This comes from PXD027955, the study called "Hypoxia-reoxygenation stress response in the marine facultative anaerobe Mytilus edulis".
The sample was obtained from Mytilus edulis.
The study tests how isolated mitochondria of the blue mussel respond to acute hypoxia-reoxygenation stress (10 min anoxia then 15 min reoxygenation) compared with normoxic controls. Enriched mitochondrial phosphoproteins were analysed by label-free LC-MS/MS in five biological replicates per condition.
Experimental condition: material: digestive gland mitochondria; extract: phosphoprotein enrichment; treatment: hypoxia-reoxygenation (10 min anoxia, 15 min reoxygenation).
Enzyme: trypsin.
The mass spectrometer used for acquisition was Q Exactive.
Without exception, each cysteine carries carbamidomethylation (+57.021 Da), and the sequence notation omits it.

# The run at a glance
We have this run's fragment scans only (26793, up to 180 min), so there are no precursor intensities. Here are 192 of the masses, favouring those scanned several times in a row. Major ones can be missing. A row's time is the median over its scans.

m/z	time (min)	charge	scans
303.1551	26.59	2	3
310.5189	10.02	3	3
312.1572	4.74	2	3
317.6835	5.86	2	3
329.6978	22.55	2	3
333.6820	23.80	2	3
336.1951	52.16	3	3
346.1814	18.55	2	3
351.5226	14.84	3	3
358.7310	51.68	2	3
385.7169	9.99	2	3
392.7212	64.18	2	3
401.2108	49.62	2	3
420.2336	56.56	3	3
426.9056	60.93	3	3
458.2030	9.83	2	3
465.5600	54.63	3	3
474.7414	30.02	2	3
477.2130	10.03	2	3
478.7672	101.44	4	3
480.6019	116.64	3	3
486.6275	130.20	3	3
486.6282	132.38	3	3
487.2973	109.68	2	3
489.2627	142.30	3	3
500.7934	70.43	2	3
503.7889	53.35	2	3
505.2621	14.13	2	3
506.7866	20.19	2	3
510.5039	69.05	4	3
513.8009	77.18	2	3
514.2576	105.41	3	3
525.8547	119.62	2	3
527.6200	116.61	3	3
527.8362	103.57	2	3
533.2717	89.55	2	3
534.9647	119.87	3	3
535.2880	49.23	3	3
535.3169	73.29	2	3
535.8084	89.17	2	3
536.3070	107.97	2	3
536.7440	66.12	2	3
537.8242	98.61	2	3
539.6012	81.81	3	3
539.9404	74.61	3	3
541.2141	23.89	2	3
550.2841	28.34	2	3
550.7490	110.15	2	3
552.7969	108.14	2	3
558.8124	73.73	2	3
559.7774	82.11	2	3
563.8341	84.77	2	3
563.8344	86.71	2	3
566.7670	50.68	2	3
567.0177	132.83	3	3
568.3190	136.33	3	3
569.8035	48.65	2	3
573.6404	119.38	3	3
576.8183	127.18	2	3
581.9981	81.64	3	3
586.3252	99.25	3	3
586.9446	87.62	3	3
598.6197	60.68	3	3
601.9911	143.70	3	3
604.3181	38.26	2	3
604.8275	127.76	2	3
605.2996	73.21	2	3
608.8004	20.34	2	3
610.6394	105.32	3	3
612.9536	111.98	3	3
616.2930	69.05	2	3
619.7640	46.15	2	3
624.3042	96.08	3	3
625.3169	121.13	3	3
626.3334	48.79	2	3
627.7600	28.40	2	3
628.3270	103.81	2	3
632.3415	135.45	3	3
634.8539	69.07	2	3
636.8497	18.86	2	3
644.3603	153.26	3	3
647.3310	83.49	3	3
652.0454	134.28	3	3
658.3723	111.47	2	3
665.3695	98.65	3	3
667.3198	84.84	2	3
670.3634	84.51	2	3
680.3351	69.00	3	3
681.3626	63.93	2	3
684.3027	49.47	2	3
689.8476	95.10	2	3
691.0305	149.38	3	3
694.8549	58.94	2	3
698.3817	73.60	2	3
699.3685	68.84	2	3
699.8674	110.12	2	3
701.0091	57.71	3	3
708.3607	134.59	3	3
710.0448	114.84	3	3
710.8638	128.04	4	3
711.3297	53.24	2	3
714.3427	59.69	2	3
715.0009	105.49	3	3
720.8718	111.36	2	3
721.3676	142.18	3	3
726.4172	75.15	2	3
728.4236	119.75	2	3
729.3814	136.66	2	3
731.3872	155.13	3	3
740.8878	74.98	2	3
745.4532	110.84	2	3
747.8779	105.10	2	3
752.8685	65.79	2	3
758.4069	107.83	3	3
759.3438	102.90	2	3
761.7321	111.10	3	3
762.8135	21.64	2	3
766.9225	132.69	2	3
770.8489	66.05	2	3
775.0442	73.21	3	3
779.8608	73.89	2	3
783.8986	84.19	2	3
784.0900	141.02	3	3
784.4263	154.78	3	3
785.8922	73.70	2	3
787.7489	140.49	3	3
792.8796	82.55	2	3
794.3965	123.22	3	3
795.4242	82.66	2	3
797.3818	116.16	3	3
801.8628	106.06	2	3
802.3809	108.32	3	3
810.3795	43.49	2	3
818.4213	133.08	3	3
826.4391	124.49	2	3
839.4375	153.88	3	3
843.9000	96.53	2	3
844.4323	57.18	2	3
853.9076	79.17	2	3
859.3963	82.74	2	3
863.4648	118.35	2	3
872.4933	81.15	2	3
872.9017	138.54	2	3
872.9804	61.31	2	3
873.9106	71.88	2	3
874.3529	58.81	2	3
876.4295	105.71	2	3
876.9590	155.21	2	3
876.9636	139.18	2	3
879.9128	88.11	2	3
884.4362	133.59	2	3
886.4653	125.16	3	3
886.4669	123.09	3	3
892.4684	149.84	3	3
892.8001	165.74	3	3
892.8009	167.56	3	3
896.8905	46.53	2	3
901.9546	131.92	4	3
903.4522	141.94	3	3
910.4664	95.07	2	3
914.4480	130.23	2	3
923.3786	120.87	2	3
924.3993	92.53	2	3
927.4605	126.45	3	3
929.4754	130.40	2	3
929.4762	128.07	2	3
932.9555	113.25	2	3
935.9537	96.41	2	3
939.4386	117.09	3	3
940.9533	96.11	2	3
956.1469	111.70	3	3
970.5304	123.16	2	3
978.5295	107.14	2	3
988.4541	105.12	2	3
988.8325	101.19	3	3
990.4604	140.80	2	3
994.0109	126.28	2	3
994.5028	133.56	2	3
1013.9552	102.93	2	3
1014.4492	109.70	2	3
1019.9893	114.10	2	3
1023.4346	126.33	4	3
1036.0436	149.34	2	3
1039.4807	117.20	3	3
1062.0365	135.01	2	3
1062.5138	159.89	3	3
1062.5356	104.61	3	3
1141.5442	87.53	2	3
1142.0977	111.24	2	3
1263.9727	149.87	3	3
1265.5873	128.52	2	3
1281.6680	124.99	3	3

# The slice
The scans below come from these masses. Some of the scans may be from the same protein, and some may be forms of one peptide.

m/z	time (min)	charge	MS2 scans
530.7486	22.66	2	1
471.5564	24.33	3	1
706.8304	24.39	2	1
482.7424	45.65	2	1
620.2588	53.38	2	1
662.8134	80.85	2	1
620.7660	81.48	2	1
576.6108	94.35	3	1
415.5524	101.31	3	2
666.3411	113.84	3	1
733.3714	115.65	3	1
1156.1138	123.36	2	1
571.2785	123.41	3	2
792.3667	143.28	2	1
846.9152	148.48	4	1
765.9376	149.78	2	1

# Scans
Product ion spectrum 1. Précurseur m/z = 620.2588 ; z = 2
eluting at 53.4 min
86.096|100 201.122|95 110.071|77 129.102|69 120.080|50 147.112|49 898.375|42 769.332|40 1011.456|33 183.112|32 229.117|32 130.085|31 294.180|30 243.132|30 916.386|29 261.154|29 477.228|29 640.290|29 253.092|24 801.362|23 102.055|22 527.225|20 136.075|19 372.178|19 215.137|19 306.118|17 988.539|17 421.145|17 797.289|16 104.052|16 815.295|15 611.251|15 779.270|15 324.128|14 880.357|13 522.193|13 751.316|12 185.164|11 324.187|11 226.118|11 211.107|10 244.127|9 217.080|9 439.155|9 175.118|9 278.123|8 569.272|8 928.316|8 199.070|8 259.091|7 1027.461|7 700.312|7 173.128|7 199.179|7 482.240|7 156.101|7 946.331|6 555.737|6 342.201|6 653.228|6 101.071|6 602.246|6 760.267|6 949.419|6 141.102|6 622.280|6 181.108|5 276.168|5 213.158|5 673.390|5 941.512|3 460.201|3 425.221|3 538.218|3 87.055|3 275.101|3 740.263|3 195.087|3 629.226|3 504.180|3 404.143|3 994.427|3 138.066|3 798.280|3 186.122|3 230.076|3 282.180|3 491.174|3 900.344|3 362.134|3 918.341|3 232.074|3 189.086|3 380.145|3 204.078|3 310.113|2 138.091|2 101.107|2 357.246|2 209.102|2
Suggested sequence: EGHDTMSGMFK
Probability correct: 0.99
Assignments:
- 147.11: y1
- 294.18: y2
- 425.22: y3
- 482.24: y4
- 569.27: y5
- 700.31: y6
- 801.36: y7
- 916.39: y8
- 527.23: y9++
- 555.74: y10++
- 324.13: b3
- 439.16: b4
- 815.30: b8
- 946.33: b9
- 129.10: y1-H2O
- 130.09: y1-NH3
- 276.17: y2-H2O
- 898.38: y8-H2O
- 306.12: b3-H2O
- 421.15: b4-H2O
- 522.19: b5-H2O
- 653.23: b6-H2O
- 740.26: b7-H2O
- 797.29: b8-H2O
- 928.32: b9-H2O
- 102.06: a1
- 918.34: a9
- 611.25: parent-H2O++
- 310.11: int GHD
- 101.11: K immonium
- 104.05: M immonium
- 110.07: H immonium
- 120.08: F immonium
Probably mixed in: EVLEEYSENK, charge 2, m/z 620.29; its peaks: b2 229.12, y2 261.15, b3 342.20, y4 477.23, y5 640.29, y6 769.33, y8 1011.46

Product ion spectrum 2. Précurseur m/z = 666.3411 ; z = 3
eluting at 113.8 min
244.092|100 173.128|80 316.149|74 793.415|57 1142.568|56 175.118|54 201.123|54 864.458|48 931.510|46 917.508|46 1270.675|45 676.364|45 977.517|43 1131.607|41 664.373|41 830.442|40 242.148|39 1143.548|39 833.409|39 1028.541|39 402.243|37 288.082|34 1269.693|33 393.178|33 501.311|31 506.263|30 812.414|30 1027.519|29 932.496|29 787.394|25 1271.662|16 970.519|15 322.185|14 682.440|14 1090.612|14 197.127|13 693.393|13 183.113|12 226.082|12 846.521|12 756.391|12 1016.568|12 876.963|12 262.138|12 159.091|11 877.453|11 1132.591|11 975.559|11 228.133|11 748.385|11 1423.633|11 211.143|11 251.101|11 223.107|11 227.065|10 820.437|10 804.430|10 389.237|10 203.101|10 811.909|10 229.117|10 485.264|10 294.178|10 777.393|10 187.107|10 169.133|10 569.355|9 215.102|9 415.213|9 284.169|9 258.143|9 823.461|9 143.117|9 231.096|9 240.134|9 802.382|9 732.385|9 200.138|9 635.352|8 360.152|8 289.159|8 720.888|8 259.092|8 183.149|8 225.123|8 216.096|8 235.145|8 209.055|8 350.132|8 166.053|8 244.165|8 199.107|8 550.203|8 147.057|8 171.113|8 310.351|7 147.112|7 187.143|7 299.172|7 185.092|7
Suggested sequence: DQLQAGLKDYAEYVINR isolated at M+1
Probability correct: 0.95
Other candidates: DQLQ(+0.98)AGLKDYAEYVINR (0.05)
Assignments for the leading candidate:
- 175.12: y1
- 289.16: y2
- 402.24: y3
- 501.31: y4
- 664.37: y5
- 793.42: y6
- 864.46: y7
- 1027.52: y8
- 756.39: y13++
- 876.96: y15++
- 244.09: b2
- 811.91: y14-NH3++
- 226.08: b2-H2O
- 227.07: b2-NH3
- 216.10: a2
- 242.15: int AGL
- 350.13: int DYA
- 812.41: y14-NH3++ iso1

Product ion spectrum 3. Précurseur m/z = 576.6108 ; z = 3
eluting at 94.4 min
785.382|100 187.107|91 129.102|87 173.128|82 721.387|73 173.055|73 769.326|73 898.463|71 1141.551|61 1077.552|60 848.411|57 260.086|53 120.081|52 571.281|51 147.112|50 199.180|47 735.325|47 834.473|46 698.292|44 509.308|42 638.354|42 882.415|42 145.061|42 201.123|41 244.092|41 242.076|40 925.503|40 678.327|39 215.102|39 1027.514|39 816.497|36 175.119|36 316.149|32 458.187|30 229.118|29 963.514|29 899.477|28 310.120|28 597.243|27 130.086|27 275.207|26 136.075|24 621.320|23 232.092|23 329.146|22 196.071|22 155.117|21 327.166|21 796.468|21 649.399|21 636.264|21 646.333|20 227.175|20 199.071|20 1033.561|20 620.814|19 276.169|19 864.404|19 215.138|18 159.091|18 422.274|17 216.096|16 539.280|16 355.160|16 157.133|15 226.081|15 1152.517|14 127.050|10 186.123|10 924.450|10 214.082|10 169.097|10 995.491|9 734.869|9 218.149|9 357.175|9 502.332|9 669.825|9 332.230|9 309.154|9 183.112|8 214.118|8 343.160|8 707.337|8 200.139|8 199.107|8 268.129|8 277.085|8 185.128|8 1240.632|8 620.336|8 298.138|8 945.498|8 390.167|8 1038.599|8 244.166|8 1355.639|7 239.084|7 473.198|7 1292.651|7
Suggested sequence: DGSIDVNEIM(+15.99)ESFKK
Probability correct: 0.99
Assignments:
- 147.11: y1
- 275.21: y2
- 422.27: y3
- 509.31: y4
- 638.35: y5
- 785.38: y6
- 898.46: y7
- 1027.51: y8
- 1141.55: y9
- 571.28: y9++
- 1240.63: y10
- 620.81: y10++
- 1355.64: y11
- 678.33: y11++
- 734.87: y12++
- 173.06: b2
- 260.09: b3
- 129.10: y1-H2O
- 130.09: y1-NH3
- 620.34: y5-H2O
- 621.32: y5-NH3
- 721.39: y6-CH4SO
- 834.47: y7-CH4SO
- 963.51: y8-CH4SO
- 1077.55: y9-CH4SO
- 539.28: y9-CH4SO++
- 242.08: b3-H2O
- 355.16: b4-H2O
- 145.06: a2
- 232.09: a3
- 864.40: parent++
- 298.14: int SID-H2O
- 316.15: int SID
- 329.15: int DVN
- 343.16: int VNE
- 357.18: int NEI
- 390.17: int EIM(+15.99)
- 458.19: int DVNE
- 120.08: F immonium

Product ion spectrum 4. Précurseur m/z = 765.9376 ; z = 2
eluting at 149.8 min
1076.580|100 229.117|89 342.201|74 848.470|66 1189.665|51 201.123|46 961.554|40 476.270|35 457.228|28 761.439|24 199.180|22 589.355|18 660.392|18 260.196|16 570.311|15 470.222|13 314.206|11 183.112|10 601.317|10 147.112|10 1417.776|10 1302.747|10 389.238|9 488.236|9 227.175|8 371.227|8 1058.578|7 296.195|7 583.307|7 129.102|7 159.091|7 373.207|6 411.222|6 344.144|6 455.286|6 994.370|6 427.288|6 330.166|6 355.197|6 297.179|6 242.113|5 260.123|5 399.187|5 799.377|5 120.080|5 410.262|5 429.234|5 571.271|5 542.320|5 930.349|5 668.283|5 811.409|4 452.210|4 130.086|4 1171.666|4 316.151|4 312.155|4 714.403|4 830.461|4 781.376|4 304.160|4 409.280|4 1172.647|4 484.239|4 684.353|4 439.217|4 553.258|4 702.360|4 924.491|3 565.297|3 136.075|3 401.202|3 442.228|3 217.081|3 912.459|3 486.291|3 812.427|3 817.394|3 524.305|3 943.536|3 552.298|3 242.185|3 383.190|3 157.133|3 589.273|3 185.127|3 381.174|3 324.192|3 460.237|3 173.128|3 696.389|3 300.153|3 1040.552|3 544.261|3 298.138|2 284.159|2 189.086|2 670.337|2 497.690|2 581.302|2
Suggested sequence: IDIIDLSTALSELK
Probability correct: 0.99
Assignments:
- 147.11: y1
- 260.20: y2
- 389.24: y3
- 476.27: y4
- 589.36: y5
- 660.39: y6
- 761.44: y7
- 848.47: y8
- 961.55: y9
- 1076.58: y10
- 1189.67: y11
- 1302.75: y12
- 1417.78: y13
- 229.12: b2
- 342.20: b3
- 455.29: b4
- 570.31: b5
- 129.10: y1-H2O
- 130.09: y1-NH3
- 242.19: y2-H2O
- 371.23: y3-H2O
- 830.46: y8-H2O
- 943.54: y9-H2O
- 1058.58: y10-H2O
- 1172.65: y11-NH3
- 324.19: b3-H2O
- 552.30: b5-H2O
- 201.12: a2
- 314.21: a3
- 427.29: a4
- 542.32: a5
- 157.13: int AL-CO
- 185.13: int AL
- 189.09: int ST
- 199.18: int II-CO
- 217.08: int SE
- 227.18: int II
- 242.11: int STA-H2O
- 260.12: int STA
- 298.14: int DLS-H2O
- 312.16: int LSE-H2O
- 316.15: int DLS
- 330.17: int LSE
- 373.21: int LSTA
- 401.20: int ALSE
- 429.23: int IDLS
- 457.23: int DIID

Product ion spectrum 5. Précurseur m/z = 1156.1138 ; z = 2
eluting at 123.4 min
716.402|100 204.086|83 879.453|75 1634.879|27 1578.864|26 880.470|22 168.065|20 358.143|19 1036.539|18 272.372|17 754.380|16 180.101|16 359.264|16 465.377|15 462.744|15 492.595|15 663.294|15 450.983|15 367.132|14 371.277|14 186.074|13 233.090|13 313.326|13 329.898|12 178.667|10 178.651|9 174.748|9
Suggested sequence: LM(+15.99)SGSLAGATAQTIIYPMEVLK isolated at M+1
Probability correct: 0.60
Assignments:
- 359.26: y3
- 716.40: y6
- 879.45: y7
- 1634.88: y15
- 358.14: int PME

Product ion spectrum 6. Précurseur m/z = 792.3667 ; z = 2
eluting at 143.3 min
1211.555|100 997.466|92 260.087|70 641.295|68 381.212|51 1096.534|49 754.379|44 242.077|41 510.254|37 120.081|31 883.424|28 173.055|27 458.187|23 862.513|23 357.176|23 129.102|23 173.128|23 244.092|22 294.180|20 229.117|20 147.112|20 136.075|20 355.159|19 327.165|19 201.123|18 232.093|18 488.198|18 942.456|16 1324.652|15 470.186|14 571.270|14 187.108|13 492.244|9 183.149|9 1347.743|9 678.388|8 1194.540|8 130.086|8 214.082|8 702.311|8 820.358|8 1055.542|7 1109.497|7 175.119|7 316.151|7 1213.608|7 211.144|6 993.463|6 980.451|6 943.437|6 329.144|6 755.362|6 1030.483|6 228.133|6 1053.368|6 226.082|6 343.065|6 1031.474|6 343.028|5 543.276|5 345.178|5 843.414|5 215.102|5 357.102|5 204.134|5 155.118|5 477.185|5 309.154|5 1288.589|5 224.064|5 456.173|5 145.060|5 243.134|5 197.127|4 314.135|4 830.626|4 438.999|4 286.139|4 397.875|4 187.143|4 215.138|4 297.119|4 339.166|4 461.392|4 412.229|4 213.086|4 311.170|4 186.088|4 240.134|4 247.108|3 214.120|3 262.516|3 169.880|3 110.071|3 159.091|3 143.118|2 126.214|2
Against scan 3, the neutral mass is about 144.09 Da lighter. Recurring here: scan 3's b2, b3 and y1. Moved by the same mass: that scan's y6 to 641.30 (y5 here), y7 to 754.38 (y6 here), y8 to 883.42 (y7 here), y9 to 997.47 (y8 here), y10 to 1096.53 (y9 here).
Suggested sequence: DGSIDVNEIMESFK
Probability correct: 0.99
Assignments:
- 147.11: y1
- 294.18: y2
- 381.21: y3
- 510.25: y4
- 641.30: y5
- 754.38: y6
- 883.42: y7
- 997.47: y8
- 1096.53: y9
- 1211.56: y10
- 1324.65: y11
- 173.06: b2
- 260.09: b3
- 488.20: b5
- 943.44: b9
- 129.10: y1-H2O
- 130.09: y1-NH3
- 492.24: y4-H2O
- 1194.54: y10-NH3
- 242.08: b3-H2O
- 355.16: b4-H2O
- 470.19: b5-H2O
- 145.06: a2
- 232.09: a3
- 173.13: int SI-CO
- 187.11: int DV-CO
- 201.12: int SI
- 214.12: int VN
- 215.10: int DV
- 215.14: int EI-CO
- 226.08: int NE-H2O
- 229.12: int ID
- 243.13: int EI
- 244.09: int NE
- 316.15: int SID
- 329.14: int DVN
- 339.17: int NEI-H2O
- 357.18: int NEI
- 458.19: int DVNE
- 120.08: F immonium

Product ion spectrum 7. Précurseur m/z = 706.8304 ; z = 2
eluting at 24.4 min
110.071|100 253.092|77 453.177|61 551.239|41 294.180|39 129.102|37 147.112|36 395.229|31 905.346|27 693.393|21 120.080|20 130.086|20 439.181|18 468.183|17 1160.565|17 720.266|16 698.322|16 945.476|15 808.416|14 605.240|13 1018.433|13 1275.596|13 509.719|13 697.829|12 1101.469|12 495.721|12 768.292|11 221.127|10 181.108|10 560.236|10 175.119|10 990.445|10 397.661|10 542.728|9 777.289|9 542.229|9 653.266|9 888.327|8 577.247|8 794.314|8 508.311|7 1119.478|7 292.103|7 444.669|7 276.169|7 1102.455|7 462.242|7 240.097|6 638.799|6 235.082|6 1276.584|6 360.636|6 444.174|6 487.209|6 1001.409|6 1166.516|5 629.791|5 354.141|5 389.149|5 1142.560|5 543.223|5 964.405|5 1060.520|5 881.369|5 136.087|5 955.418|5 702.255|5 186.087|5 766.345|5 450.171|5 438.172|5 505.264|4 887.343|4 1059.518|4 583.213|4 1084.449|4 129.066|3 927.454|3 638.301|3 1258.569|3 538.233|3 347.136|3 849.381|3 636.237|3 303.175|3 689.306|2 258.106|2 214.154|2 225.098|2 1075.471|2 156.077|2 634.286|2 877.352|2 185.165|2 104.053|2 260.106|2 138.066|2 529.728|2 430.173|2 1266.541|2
Suggested sequence: HDTNHDGQITFK
Probability correct: 0.99
Assignments:
- 147.11: y1
- 294.18: y2
- 395.23: y3
- 508.31: y4
- 693.39: y6
- 808.42: y7
- 945.48: y8
- 1059.52: y9
- 1160.57: y10
- 1275.60: y11
- 638.30: y11++
- 253.09: b2
- 354.14: b3
- 468.18: b4
- 605.24: b5
- 720.27: b6
- 360.64: b6++
- 777.29: b7
- 389.15: b7++
- 905.35: b8
- 453.18: b8++
- 1018.43: b9
- 509.72: b9++
- 1119.48: b10
- 1266.54: b11
- 129.10: y1-H2O
- 130.09: y1-NH3
- 276.17: y2-H2O
- 1142.56: y10-H2O
- 1258.57: y11-NH3
- 629.79: y11-NH3++
- 235.08: b2-H2O
- 450.17: b4-H2O
- 702.26: b6-H2O
- 887.34: b8-H2O
- 888.33: b8-NH3
- 444.17: b8-H2O++
- 444.67: b8-NH3++
- 1001.41: b9-NH3
- 1101.47: b10-H2O
- 1102.46: b10-NH3
- 551.24: b10-H2O++
- 225.10: a2
- 577.25: a5
- 877.35: a8
- 697.83: parent-H2O++
- 698.32: parent-NH3++
- 186.09: int GQ
- 438.17: int HDGQ
- 110.07: H immonium
- 120.08: F immonium
- 1060.52: y9 iso1

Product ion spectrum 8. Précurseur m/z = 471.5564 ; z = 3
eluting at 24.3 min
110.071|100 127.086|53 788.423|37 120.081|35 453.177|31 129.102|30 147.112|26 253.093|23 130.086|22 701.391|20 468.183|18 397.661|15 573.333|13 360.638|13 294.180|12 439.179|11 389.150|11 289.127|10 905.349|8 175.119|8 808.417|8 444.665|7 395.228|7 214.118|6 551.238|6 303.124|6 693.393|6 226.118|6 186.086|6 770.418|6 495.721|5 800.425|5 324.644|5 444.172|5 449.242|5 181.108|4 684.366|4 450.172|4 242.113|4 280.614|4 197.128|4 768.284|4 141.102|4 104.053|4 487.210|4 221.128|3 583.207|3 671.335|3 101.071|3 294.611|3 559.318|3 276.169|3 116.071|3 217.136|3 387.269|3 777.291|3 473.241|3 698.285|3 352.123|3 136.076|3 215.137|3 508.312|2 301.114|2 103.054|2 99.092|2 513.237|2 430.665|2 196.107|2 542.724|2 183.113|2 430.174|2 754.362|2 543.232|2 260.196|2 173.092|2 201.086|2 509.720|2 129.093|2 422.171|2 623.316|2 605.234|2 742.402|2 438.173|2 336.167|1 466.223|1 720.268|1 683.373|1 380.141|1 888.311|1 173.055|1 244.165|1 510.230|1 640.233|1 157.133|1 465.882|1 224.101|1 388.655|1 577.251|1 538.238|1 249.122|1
Same neutral mass as scan 7, in a different charge state and at about the same time. Recurring here: scan 7's b8++, b9++, y1, y2, y3, y4, y6 and y7.
Suggested sequence: HDTNHDGQITFK
Probability correct: 0.99
Assignments:
- 147.11: y1
- 294.18: y2
- 395.23: y3
- 508.31: y4
- 693.39: y6
- 808.42: y7
- 473.24: y8++
- 253.09: b2
- 468.18: b4
- 605.23: b5
- 303.12: b5++
- 720.27: b6
- 360.64: b6++
- 777.29: b7
- 389.15: b7++
- 905.35: b8
- 453.18: b8++
- 509.72: b9++
- 129.10: y1-H2O
- 130.09: y1-NH3
- 276.17: y2-H2O
- 450.17: b4-H2O
- 294.61: b5-NH3++
- 352.12: b6-NH3++
- 380.14: b7-H2O++
- 444.17: b8-H2O++
- 444.67: b8-NH3++
- 551.24: b10-H2O++
- 465.88: parent-NH3+++
- 173.06: int DG
- 186.09: int GQ
- 197.13: int IT-H2O
- 215.14: int IT
- 221.13: int TF-CO
- 249.12: int TF
- 301.11: int DGQ
- 438.17: int HDGQ
- 101.07: Q immonium
- 110.07: H immonium
- 120.08: F immonium

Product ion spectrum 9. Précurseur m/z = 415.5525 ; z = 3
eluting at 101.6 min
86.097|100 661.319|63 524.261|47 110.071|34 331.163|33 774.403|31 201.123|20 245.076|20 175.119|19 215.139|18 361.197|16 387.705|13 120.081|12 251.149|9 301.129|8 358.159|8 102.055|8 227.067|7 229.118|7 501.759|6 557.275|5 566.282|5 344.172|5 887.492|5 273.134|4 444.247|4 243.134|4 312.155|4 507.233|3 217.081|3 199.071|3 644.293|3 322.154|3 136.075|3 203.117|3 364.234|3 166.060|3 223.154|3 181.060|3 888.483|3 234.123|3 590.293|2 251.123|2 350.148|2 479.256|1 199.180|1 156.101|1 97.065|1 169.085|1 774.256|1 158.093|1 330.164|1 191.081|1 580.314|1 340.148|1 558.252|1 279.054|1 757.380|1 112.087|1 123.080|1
Suggested sequence: LEDILHYWR
Probability correct: 0.99
Assignments:
- 175.12: y1
- 361.20: y2
- 524.26: y3
- 661.32: y4
- 331.16: y4++
- 774.40: y5
- 387.71: y5++
- 887.49: y6
- 444.25: y6++
- 501.76: y7++
- 566.28: y8++
- 243.13: b2
- 358.16: b3
- 158.09: y1-NH3
- 344.17: y2-NH3
- 507.23: y3-NH3
- 644.29: y4-NH3
- 757.38: y5-NH3
- 557.28: y8-H2O++
- 340.15: b3-H2O
- 215.14: a2
- 330.16: a3
- 201.12: int DI-CO
- 217.08: int ED-CO
- 223.15: int LH-CO
- 227.07: int ED-H2O
- 229.12: int DI
- 245.08: int ED
- 251.15: int LH
- 273.13: int HY-CO
- 301.13: int HY
- 322.15: int YW-CO
- 350.15: int YW
- 364.23: int ILH
- 479.26: int DILH
- 86.10: L/I immonium
- 102.06: E immonium
- 110.07: H immonium
- 112.09: R-NH3 immonium
- 136.08: Y immonium

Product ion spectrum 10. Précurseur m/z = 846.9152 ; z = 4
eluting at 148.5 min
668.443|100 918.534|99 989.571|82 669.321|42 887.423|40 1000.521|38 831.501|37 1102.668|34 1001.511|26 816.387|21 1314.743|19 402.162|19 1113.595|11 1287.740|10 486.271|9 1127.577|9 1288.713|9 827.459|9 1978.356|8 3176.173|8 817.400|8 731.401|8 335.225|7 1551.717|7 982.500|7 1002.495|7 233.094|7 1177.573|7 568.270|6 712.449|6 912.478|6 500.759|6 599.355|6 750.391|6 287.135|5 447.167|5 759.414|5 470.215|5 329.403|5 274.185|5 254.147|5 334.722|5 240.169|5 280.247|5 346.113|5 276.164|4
Suggested sequence: TGGADPGIFALLACGTCSSTCGQLASYPLALVR
Probability correct: 0.90
Assignments:
- 274.19: y2
- 668.44: y6
- 334.72: y6++
- 831.50: y7
- 918.53: y8
- 989.57: y9
- 1102.67: y10
- 1287.74: y12
- 287.14: b4
- 402.16: b5
- 669.32: b8
- 816.39: b9
- 887.42: b10
- 1000.52: b11
- 1113.60: b12
- 982.50: b11-H2O
- 447.17: int TCGQ
- 486.27: int PGIFA
- 599.36: int PGIFAL

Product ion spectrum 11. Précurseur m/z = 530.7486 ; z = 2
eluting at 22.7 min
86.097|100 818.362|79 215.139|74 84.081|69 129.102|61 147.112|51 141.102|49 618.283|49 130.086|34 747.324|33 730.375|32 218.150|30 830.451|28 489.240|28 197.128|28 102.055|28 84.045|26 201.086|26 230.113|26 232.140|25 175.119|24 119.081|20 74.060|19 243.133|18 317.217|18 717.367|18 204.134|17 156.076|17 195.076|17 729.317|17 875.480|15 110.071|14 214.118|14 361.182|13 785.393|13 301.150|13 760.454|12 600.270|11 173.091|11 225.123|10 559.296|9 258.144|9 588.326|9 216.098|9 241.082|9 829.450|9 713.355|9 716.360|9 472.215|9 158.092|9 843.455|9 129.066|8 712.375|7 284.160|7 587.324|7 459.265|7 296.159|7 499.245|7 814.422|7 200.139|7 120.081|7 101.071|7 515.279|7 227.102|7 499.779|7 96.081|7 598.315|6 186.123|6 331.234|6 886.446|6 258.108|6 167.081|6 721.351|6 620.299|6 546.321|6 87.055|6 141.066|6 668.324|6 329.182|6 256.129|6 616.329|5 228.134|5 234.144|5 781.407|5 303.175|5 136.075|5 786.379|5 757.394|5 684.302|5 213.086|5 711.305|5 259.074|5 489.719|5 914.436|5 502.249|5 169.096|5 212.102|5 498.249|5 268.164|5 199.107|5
Suggested sequence: ELAEEQEGR
Probability correct: 0.99
Assignments:
- 175.12: y1
- 232.14: y2
- 361.18: y3
- 489.24: y4
- 618.28: y5
- 747.32: y6
- 818.36: y7
- 243.13: b2
- 158.09: y1-NH3
- 472.22: y4-NH3
- 600.27: y5-H2O
- 729.32: y6-H2O
- 225.12: b2-H2O
- 296.16: b3-H2O
- 102.06: a1
- 215.14: a2
- 84.05: E-H2O immonium
- 86.10: L/I immonium
- 101.07: Q immonium

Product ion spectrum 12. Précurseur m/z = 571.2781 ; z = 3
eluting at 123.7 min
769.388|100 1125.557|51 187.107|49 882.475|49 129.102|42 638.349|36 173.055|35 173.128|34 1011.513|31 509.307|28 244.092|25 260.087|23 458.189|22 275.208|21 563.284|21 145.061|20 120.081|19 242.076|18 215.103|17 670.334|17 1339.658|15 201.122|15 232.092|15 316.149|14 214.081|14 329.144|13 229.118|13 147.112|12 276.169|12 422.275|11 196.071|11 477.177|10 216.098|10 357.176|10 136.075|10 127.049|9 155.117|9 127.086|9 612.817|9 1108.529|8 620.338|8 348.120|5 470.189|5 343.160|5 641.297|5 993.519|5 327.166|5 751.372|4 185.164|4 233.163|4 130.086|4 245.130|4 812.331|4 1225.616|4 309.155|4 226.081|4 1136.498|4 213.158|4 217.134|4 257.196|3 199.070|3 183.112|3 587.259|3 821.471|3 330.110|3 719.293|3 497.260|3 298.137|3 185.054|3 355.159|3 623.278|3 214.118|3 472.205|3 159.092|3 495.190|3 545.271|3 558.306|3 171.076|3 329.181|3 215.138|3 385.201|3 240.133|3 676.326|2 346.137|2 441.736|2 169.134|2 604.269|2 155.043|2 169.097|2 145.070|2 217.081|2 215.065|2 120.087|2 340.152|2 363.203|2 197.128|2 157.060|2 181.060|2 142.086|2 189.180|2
Compared with scan 3, this peptide measures about 16.00 Da lighter. Recurring here: scan 3's b2, b3, y1, y2, y3, y4 and y5. Moved by the same mass, divided by the ion's charge: that scan's y6 to 769.39, y7 to 882.48, y8 to 1011.51, y9 to 1125.56, y9++ to 563.28.
Suggested sequence: DGSIDVNEIMESFKK
Probability correct: 0.99
Assignments:
- 147.11: y1
- 275.21: y2
- 422.28: y3
- 509.31: y4
- 638.35: y5
- 769.39: y6
- 385.20: y6++
- 882.48: y7
- 441.74: y7++
- 1011.51: y8
- 1125.56: y9
- 563.28: y9++
- 612.82: y10++
- 1339.66: y11
- 670.33: y11++
- 173.06: b2
- 260.09: b3
- 587.26: b6
- 129.10: y1-H2O
- 130.09: y1-NH3
- 257.20: y2-H2O
- 620.34: y5-H2O
- 751.37: y6-H2O
- 497.26: y8-H2O++
- 1108.53: y9-NH3
- 155.04: b2-H2O
- 242.08: b3-H2O
- 355.16: b4-H2O
- 470.19: b5-H2O
- 812.33: b8-H2O
- 145.06: a2
- 232.09: a3
- 173.13: int SI-CO
- 183.11: int SI-H2O
- 187.11: int DV-CO
- 199.07: int ES-H2O
- 201.12: int SI
- 214.12: int VN
- 215.10: int DV
- 216.10: int NE-CO
- 217.08: int ES
- 217.13: int IM-CO
- 226.08: int NE-H2O
- 229.12: int ID
- 244.09: int NE
- 245.13: int IM
- 276.17: int FK
- 298.14: int SID-H2O
- 316.15: int SID
- 329.14: int DVN
- 330.11: int MES-H2O
- 343.16: int VNE
- 348.12: int MES
- 357.18: int NEI
- 363.20: int SFK
- 458.19: int DVNE
- 495.19: int MESF
- 120.08: F immonium

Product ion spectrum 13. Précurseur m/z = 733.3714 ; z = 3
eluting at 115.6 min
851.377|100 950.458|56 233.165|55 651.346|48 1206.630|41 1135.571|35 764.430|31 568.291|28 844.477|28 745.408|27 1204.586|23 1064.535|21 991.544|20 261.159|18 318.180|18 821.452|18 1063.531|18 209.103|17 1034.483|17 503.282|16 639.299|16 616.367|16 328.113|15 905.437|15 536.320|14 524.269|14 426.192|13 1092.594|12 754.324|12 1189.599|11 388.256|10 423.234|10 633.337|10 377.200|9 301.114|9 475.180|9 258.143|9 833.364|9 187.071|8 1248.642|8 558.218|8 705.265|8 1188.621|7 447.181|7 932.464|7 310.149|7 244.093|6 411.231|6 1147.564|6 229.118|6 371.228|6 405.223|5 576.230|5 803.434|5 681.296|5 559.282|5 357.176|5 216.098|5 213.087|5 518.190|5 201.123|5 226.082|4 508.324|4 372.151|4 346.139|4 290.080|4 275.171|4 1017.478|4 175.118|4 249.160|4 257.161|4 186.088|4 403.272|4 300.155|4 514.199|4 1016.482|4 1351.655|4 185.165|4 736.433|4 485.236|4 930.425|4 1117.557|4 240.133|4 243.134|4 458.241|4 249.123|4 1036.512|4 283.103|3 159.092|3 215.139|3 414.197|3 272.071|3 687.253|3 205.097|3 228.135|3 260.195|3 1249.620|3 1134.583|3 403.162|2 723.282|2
Suggested sequence: HATIIDIGENAIVPDDFTEK
Probability correct: 0.99
Assignments:
- 377.20: y3
- 524.27: y4
- 639.30: y5
- 754.32: y6
- 851.38: y7
- 426.19: y7++
- 1063.53: y9
- 209.10: b2
- 310.15: b3
- 423.23: b4
- 536.32: b5
- 651.35: b6
- 764.43: b7
- 821.45: b8
- 411.23: b8++
- 1064.54: b10
- 1135.57: b11
- 568.29: b11++
- 258.14: y2-H2O
- 833.36: y7-H2O
- 405.22: b4-H2O
- 633.34: b6-H2O
- 803.43: b8-H2O
- 1117.56: b11-H2O
- 559.28: b11-H2O++
- 508.32: a5
- 736.43: a7
- 186.09: int NA
- 187.07: int GE
- 201.12: int ID-CO
- 213.09: int PD
- 215.14: int TI
- 216.10: int EN-CO
- 226.08: int EN-H2O
- 229.12: int ID
- 244.09: int EN
- 249.12: int FT
- 283.10: int GEN-H2O
- 300.16: int IGE
- 301.11: int GEN
- 328.11: int PDD
- 372.15: int GENA
- 414.20: int IGEN
- 475.18: int PDDF
- 576.23: int PDDFT

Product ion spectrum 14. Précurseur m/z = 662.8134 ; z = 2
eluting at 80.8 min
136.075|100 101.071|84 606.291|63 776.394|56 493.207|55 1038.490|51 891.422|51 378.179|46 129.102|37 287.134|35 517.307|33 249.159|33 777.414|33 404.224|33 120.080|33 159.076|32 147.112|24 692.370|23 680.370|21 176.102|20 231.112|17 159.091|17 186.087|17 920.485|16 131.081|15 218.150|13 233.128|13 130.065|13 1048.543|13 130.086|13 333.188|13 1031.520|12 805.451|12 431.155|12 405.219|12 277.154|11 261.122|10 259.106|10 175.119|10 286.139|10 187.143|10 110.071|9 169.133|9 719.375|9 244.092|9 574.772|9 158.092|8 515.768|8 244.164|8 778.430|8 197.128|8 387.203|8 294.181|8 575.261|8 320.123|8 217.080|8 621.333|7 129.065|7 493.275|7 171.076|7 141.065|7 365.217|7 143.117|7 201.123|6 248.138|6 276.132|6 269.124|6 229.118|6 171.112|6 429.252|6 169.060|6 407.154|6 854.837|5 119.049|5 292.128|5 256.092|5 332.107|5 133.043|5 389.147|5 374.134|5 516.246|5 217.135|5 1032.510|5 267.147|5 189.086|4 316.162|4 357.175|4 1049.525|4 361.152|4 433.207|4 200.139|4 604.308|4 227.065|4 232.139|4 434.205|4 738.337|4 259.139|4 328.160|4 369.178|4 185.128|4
Suggested sequence: TGQFDGIIDCAK
Probability correct: 0.99
Assignments:
- 147.11: y1
- 218.15: y2
- 378.18: y3
- 493.21: y4
- 606.29: y5
- 719.38: y6
- 776.39: y7
- 891.42: y8
- 1038.49: y9
- 159.08: b2
- 287.13: b3
- 434.21: b4
- 129.10: y1-H2O
- 130.09: y1-NH3
- 200.14: y2-H2O
- 201.12: y2-NH3
- 361.15: y3-NH3
- 574.77: y10-H2O++
- 575.26: y10-NH3++
- 141.07: b2-H2O
- 269.12: b3-H2O
- 131.08: a2
- 259.14: a3
- 286.14: int DGI
- 320.12: int FDG
- 389.15: int IDC
- 433.21: int FDGI
- 101.07: Q immonium
- 120.08: F immonium
- 133.04: C(cam) immonium

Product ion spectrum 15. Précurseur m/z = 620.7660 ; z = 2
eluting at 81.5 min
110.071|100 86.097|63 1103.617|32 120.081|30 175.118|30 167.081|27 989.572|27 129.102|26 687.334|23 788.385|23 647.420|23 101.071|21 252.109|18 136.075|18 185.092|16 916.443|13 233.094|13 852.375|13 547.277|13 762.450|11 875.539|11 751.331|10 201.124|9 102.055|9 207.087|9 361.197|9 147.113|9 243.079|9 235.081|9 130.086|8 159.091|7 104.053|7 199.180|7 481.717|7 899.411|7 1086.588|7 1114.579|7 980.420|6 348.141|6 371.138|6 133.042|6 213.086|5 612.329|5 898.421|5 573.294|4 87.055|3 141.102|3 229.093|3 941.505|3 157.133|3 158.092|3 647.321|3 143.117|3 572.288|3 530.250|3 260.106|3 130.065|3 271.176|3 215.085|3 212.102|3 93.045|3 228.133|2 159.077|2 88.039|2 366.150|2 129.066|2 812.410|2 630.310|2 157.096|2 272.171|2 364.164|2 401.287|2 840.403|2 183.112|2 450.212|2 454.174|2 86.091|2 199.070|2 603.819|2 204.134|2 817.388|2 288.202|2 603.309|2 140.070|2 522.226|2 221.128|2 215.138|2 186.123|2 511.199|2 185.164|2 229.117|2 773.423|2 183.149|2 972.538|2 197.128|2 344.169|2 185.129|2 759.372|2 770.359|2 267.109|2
Suggested sequence: EMQTGM(+15.99)WWR
Probability correct: 0.99
Assignments:
- 175.12: y1
- 361.20: y2
- 547.28: y3
- 751.33: y5
- 852.38: y6
- 158.09: y1-NH3
- 344.17: y2-NH3
- 530.25: y3-NH3
- 630.31: y4-CH4SO
- 687.33: y5-CH4SO
- 788.39: y6-CH4SO
- 916.44: y7-CH4SO
- 481.72: y7-H2O++
- 243.08: b2-H2O
- 371.14: b3-H2O
- 102.06: a1
- 233.09: a2
- 101.07: Q immonium
- 104.05: M immonium
- 159.09: W immonium
Probably mixed in: HNNLDFVIIR, charge 2, m/z 620.84; its peaks: b2 252.11, y2 288.20, b3 366.15, y3 401.29, y5 647.42, y6 762.45, b7 840.40, y7 875.54, y8 989.57, y9 1103.62

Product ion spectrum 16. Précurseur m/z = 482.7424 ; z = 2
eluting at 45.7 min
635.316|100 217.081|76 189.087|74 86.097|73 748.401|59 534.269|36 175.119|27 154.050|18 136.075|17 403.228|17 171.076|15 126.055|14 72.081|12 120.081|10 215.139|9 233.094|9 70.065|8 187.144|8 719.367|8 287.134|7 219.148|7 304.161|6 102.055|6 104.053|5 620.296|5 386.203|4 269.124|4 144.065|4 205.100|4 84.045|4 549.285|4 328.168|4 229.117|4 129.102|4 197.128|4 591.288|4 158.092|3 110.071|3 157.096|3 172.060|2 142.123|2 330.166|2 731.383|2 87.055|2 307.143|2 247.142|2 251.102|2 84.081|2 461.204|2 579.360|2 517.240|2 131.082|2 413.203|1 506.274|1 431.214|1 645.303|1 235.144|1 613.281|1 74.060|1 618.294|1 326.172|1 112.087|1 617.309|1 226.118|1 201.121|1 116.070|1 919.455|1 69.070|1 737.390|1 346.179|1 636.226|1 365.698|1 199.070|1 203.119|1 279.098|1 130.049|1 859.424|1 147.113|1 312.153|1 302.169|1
Suggested sequence: SEITMVER
Probability correct: 0.99
Assignments:
- 175.12: y1
- 304.16: y2
- 403.23: y3
- 534.27: y4
- 635.32: y5
- 748.40: y6
- 217.08: b2
- 330.17: b3
- 431.21: b4
- 158.09: y1-NH3
- 287.13: y2-NH3
- 386.20: y3-NH3
- 517.24: y4-NH3
- 617.31: y5-H2O
- 618.29: y5-NH3
- 365.70: y6-H2O++
- 199.07: b2-H2O
- 312.15: b3-H2O
- 413.20: b4-H2O
- 189.09: a2
- 302.17: a3
- 187.14: int IT-CO
- 197.13: int IT-H2O
- 201.12: int VE-CO
- 205.10: int TM-CO
- 215.14: int IT
- 229.12: int VE
- 233.09: int TM
- 328.17: int ITM-H2O
- 346.18: int ITM
- 461.20: int TMVE
- 72.08: V immonium
- 74.06: T immonium
- 84.05: E-H2O immonium
- 86.10: L/I immonium
- 102.06: E immonium
- 104.05: M immonium
- 112.09: R-NH3 immonium

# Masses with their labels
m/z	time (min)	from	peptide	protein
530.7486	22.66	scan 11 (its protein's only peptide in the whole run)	ELAEEQEGR	Sperm-associated antigen 17 (A0A8S3TS66) (rests on one peptide)
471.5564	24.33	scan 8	HDTNHDGQITFK	SLC25A23S (A0A8S3RCR9)
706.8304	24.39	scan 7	HDTNHDGQITFK	SLC25A23S (A0A8S3RCR9)
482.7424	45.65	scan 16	SEITMVER	SLC25A23S (A0A8S3RCR9)
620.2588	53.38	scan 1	EGHDTMSGMFK	SLC25A23S (A0A8S3RCR9)
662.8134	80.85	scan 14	TGQFDGIIDCAK	SLC25A23S (A0A8S3RCR9)
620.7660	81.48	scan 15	EMQTGM(+15.99)WWR	SLC25A23S (A0A8S3RCR9)
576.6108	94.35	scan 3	DGSIDVNEIM(+15.99)ESFKK	SLC25A23S (A0A8S3RCR9)
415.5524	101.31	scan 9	LEDILHYWR	SLC25A23S (A0A8S3RCR9)
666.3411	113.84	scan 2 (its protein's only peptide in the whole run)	DQLQAGLKDYAEYVINR isolated at M+1	Sperm-associated antigen 17 (A0A8S3TS66) (rests on one peptide)
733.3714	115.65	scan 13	HATIIDIGENAIVPDDFTEK	SLC25A23S (A0A8S3RCR9)
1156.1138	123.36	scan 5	LM(+15.99)SGSLAGATAQTIIYPMEVLK isolated at M+1 (uncertain)	SLC25A23S (A0A8S3RCR9), if the peptide is right
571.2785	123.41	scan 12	DGSIDVNEIMESFKK	SLC25A23S (A0A8S3RCR9)
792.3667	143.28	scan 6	DGSIDVNEIMESFK	SLC25A23S (A0A8S3RCR9)
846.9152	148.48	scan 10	TGGADPGIFALLACGTCSSTCGQLASYPLALVR	SLC25A23S (A0A8S3RCR9)
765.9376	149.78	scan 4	IDIIDLSTALSELK	SLC25A23S (A0A8S3RCR9)

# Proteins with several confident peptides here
- Scans 1, 3, 4, 6, 7, 8, 9, 10, 12, 13, 14, 15 and 16: 11 peptides of SLC25A23S (MEDL_18831, A0A8S3RCR9). These scans cover residues 34-47, 62-73, 98-112, 156-193, 281-288, 318-329, 373-405 and 413-423 of its 468 residues. Scan 5 may belong here too.
- Scans 2 and 11: 2 peptides of Sperm-associated antigen 17 (MEDL_44394, A0A8S3TS66). These scans cover residues 457-473 and 549-557 of its 1246 residues.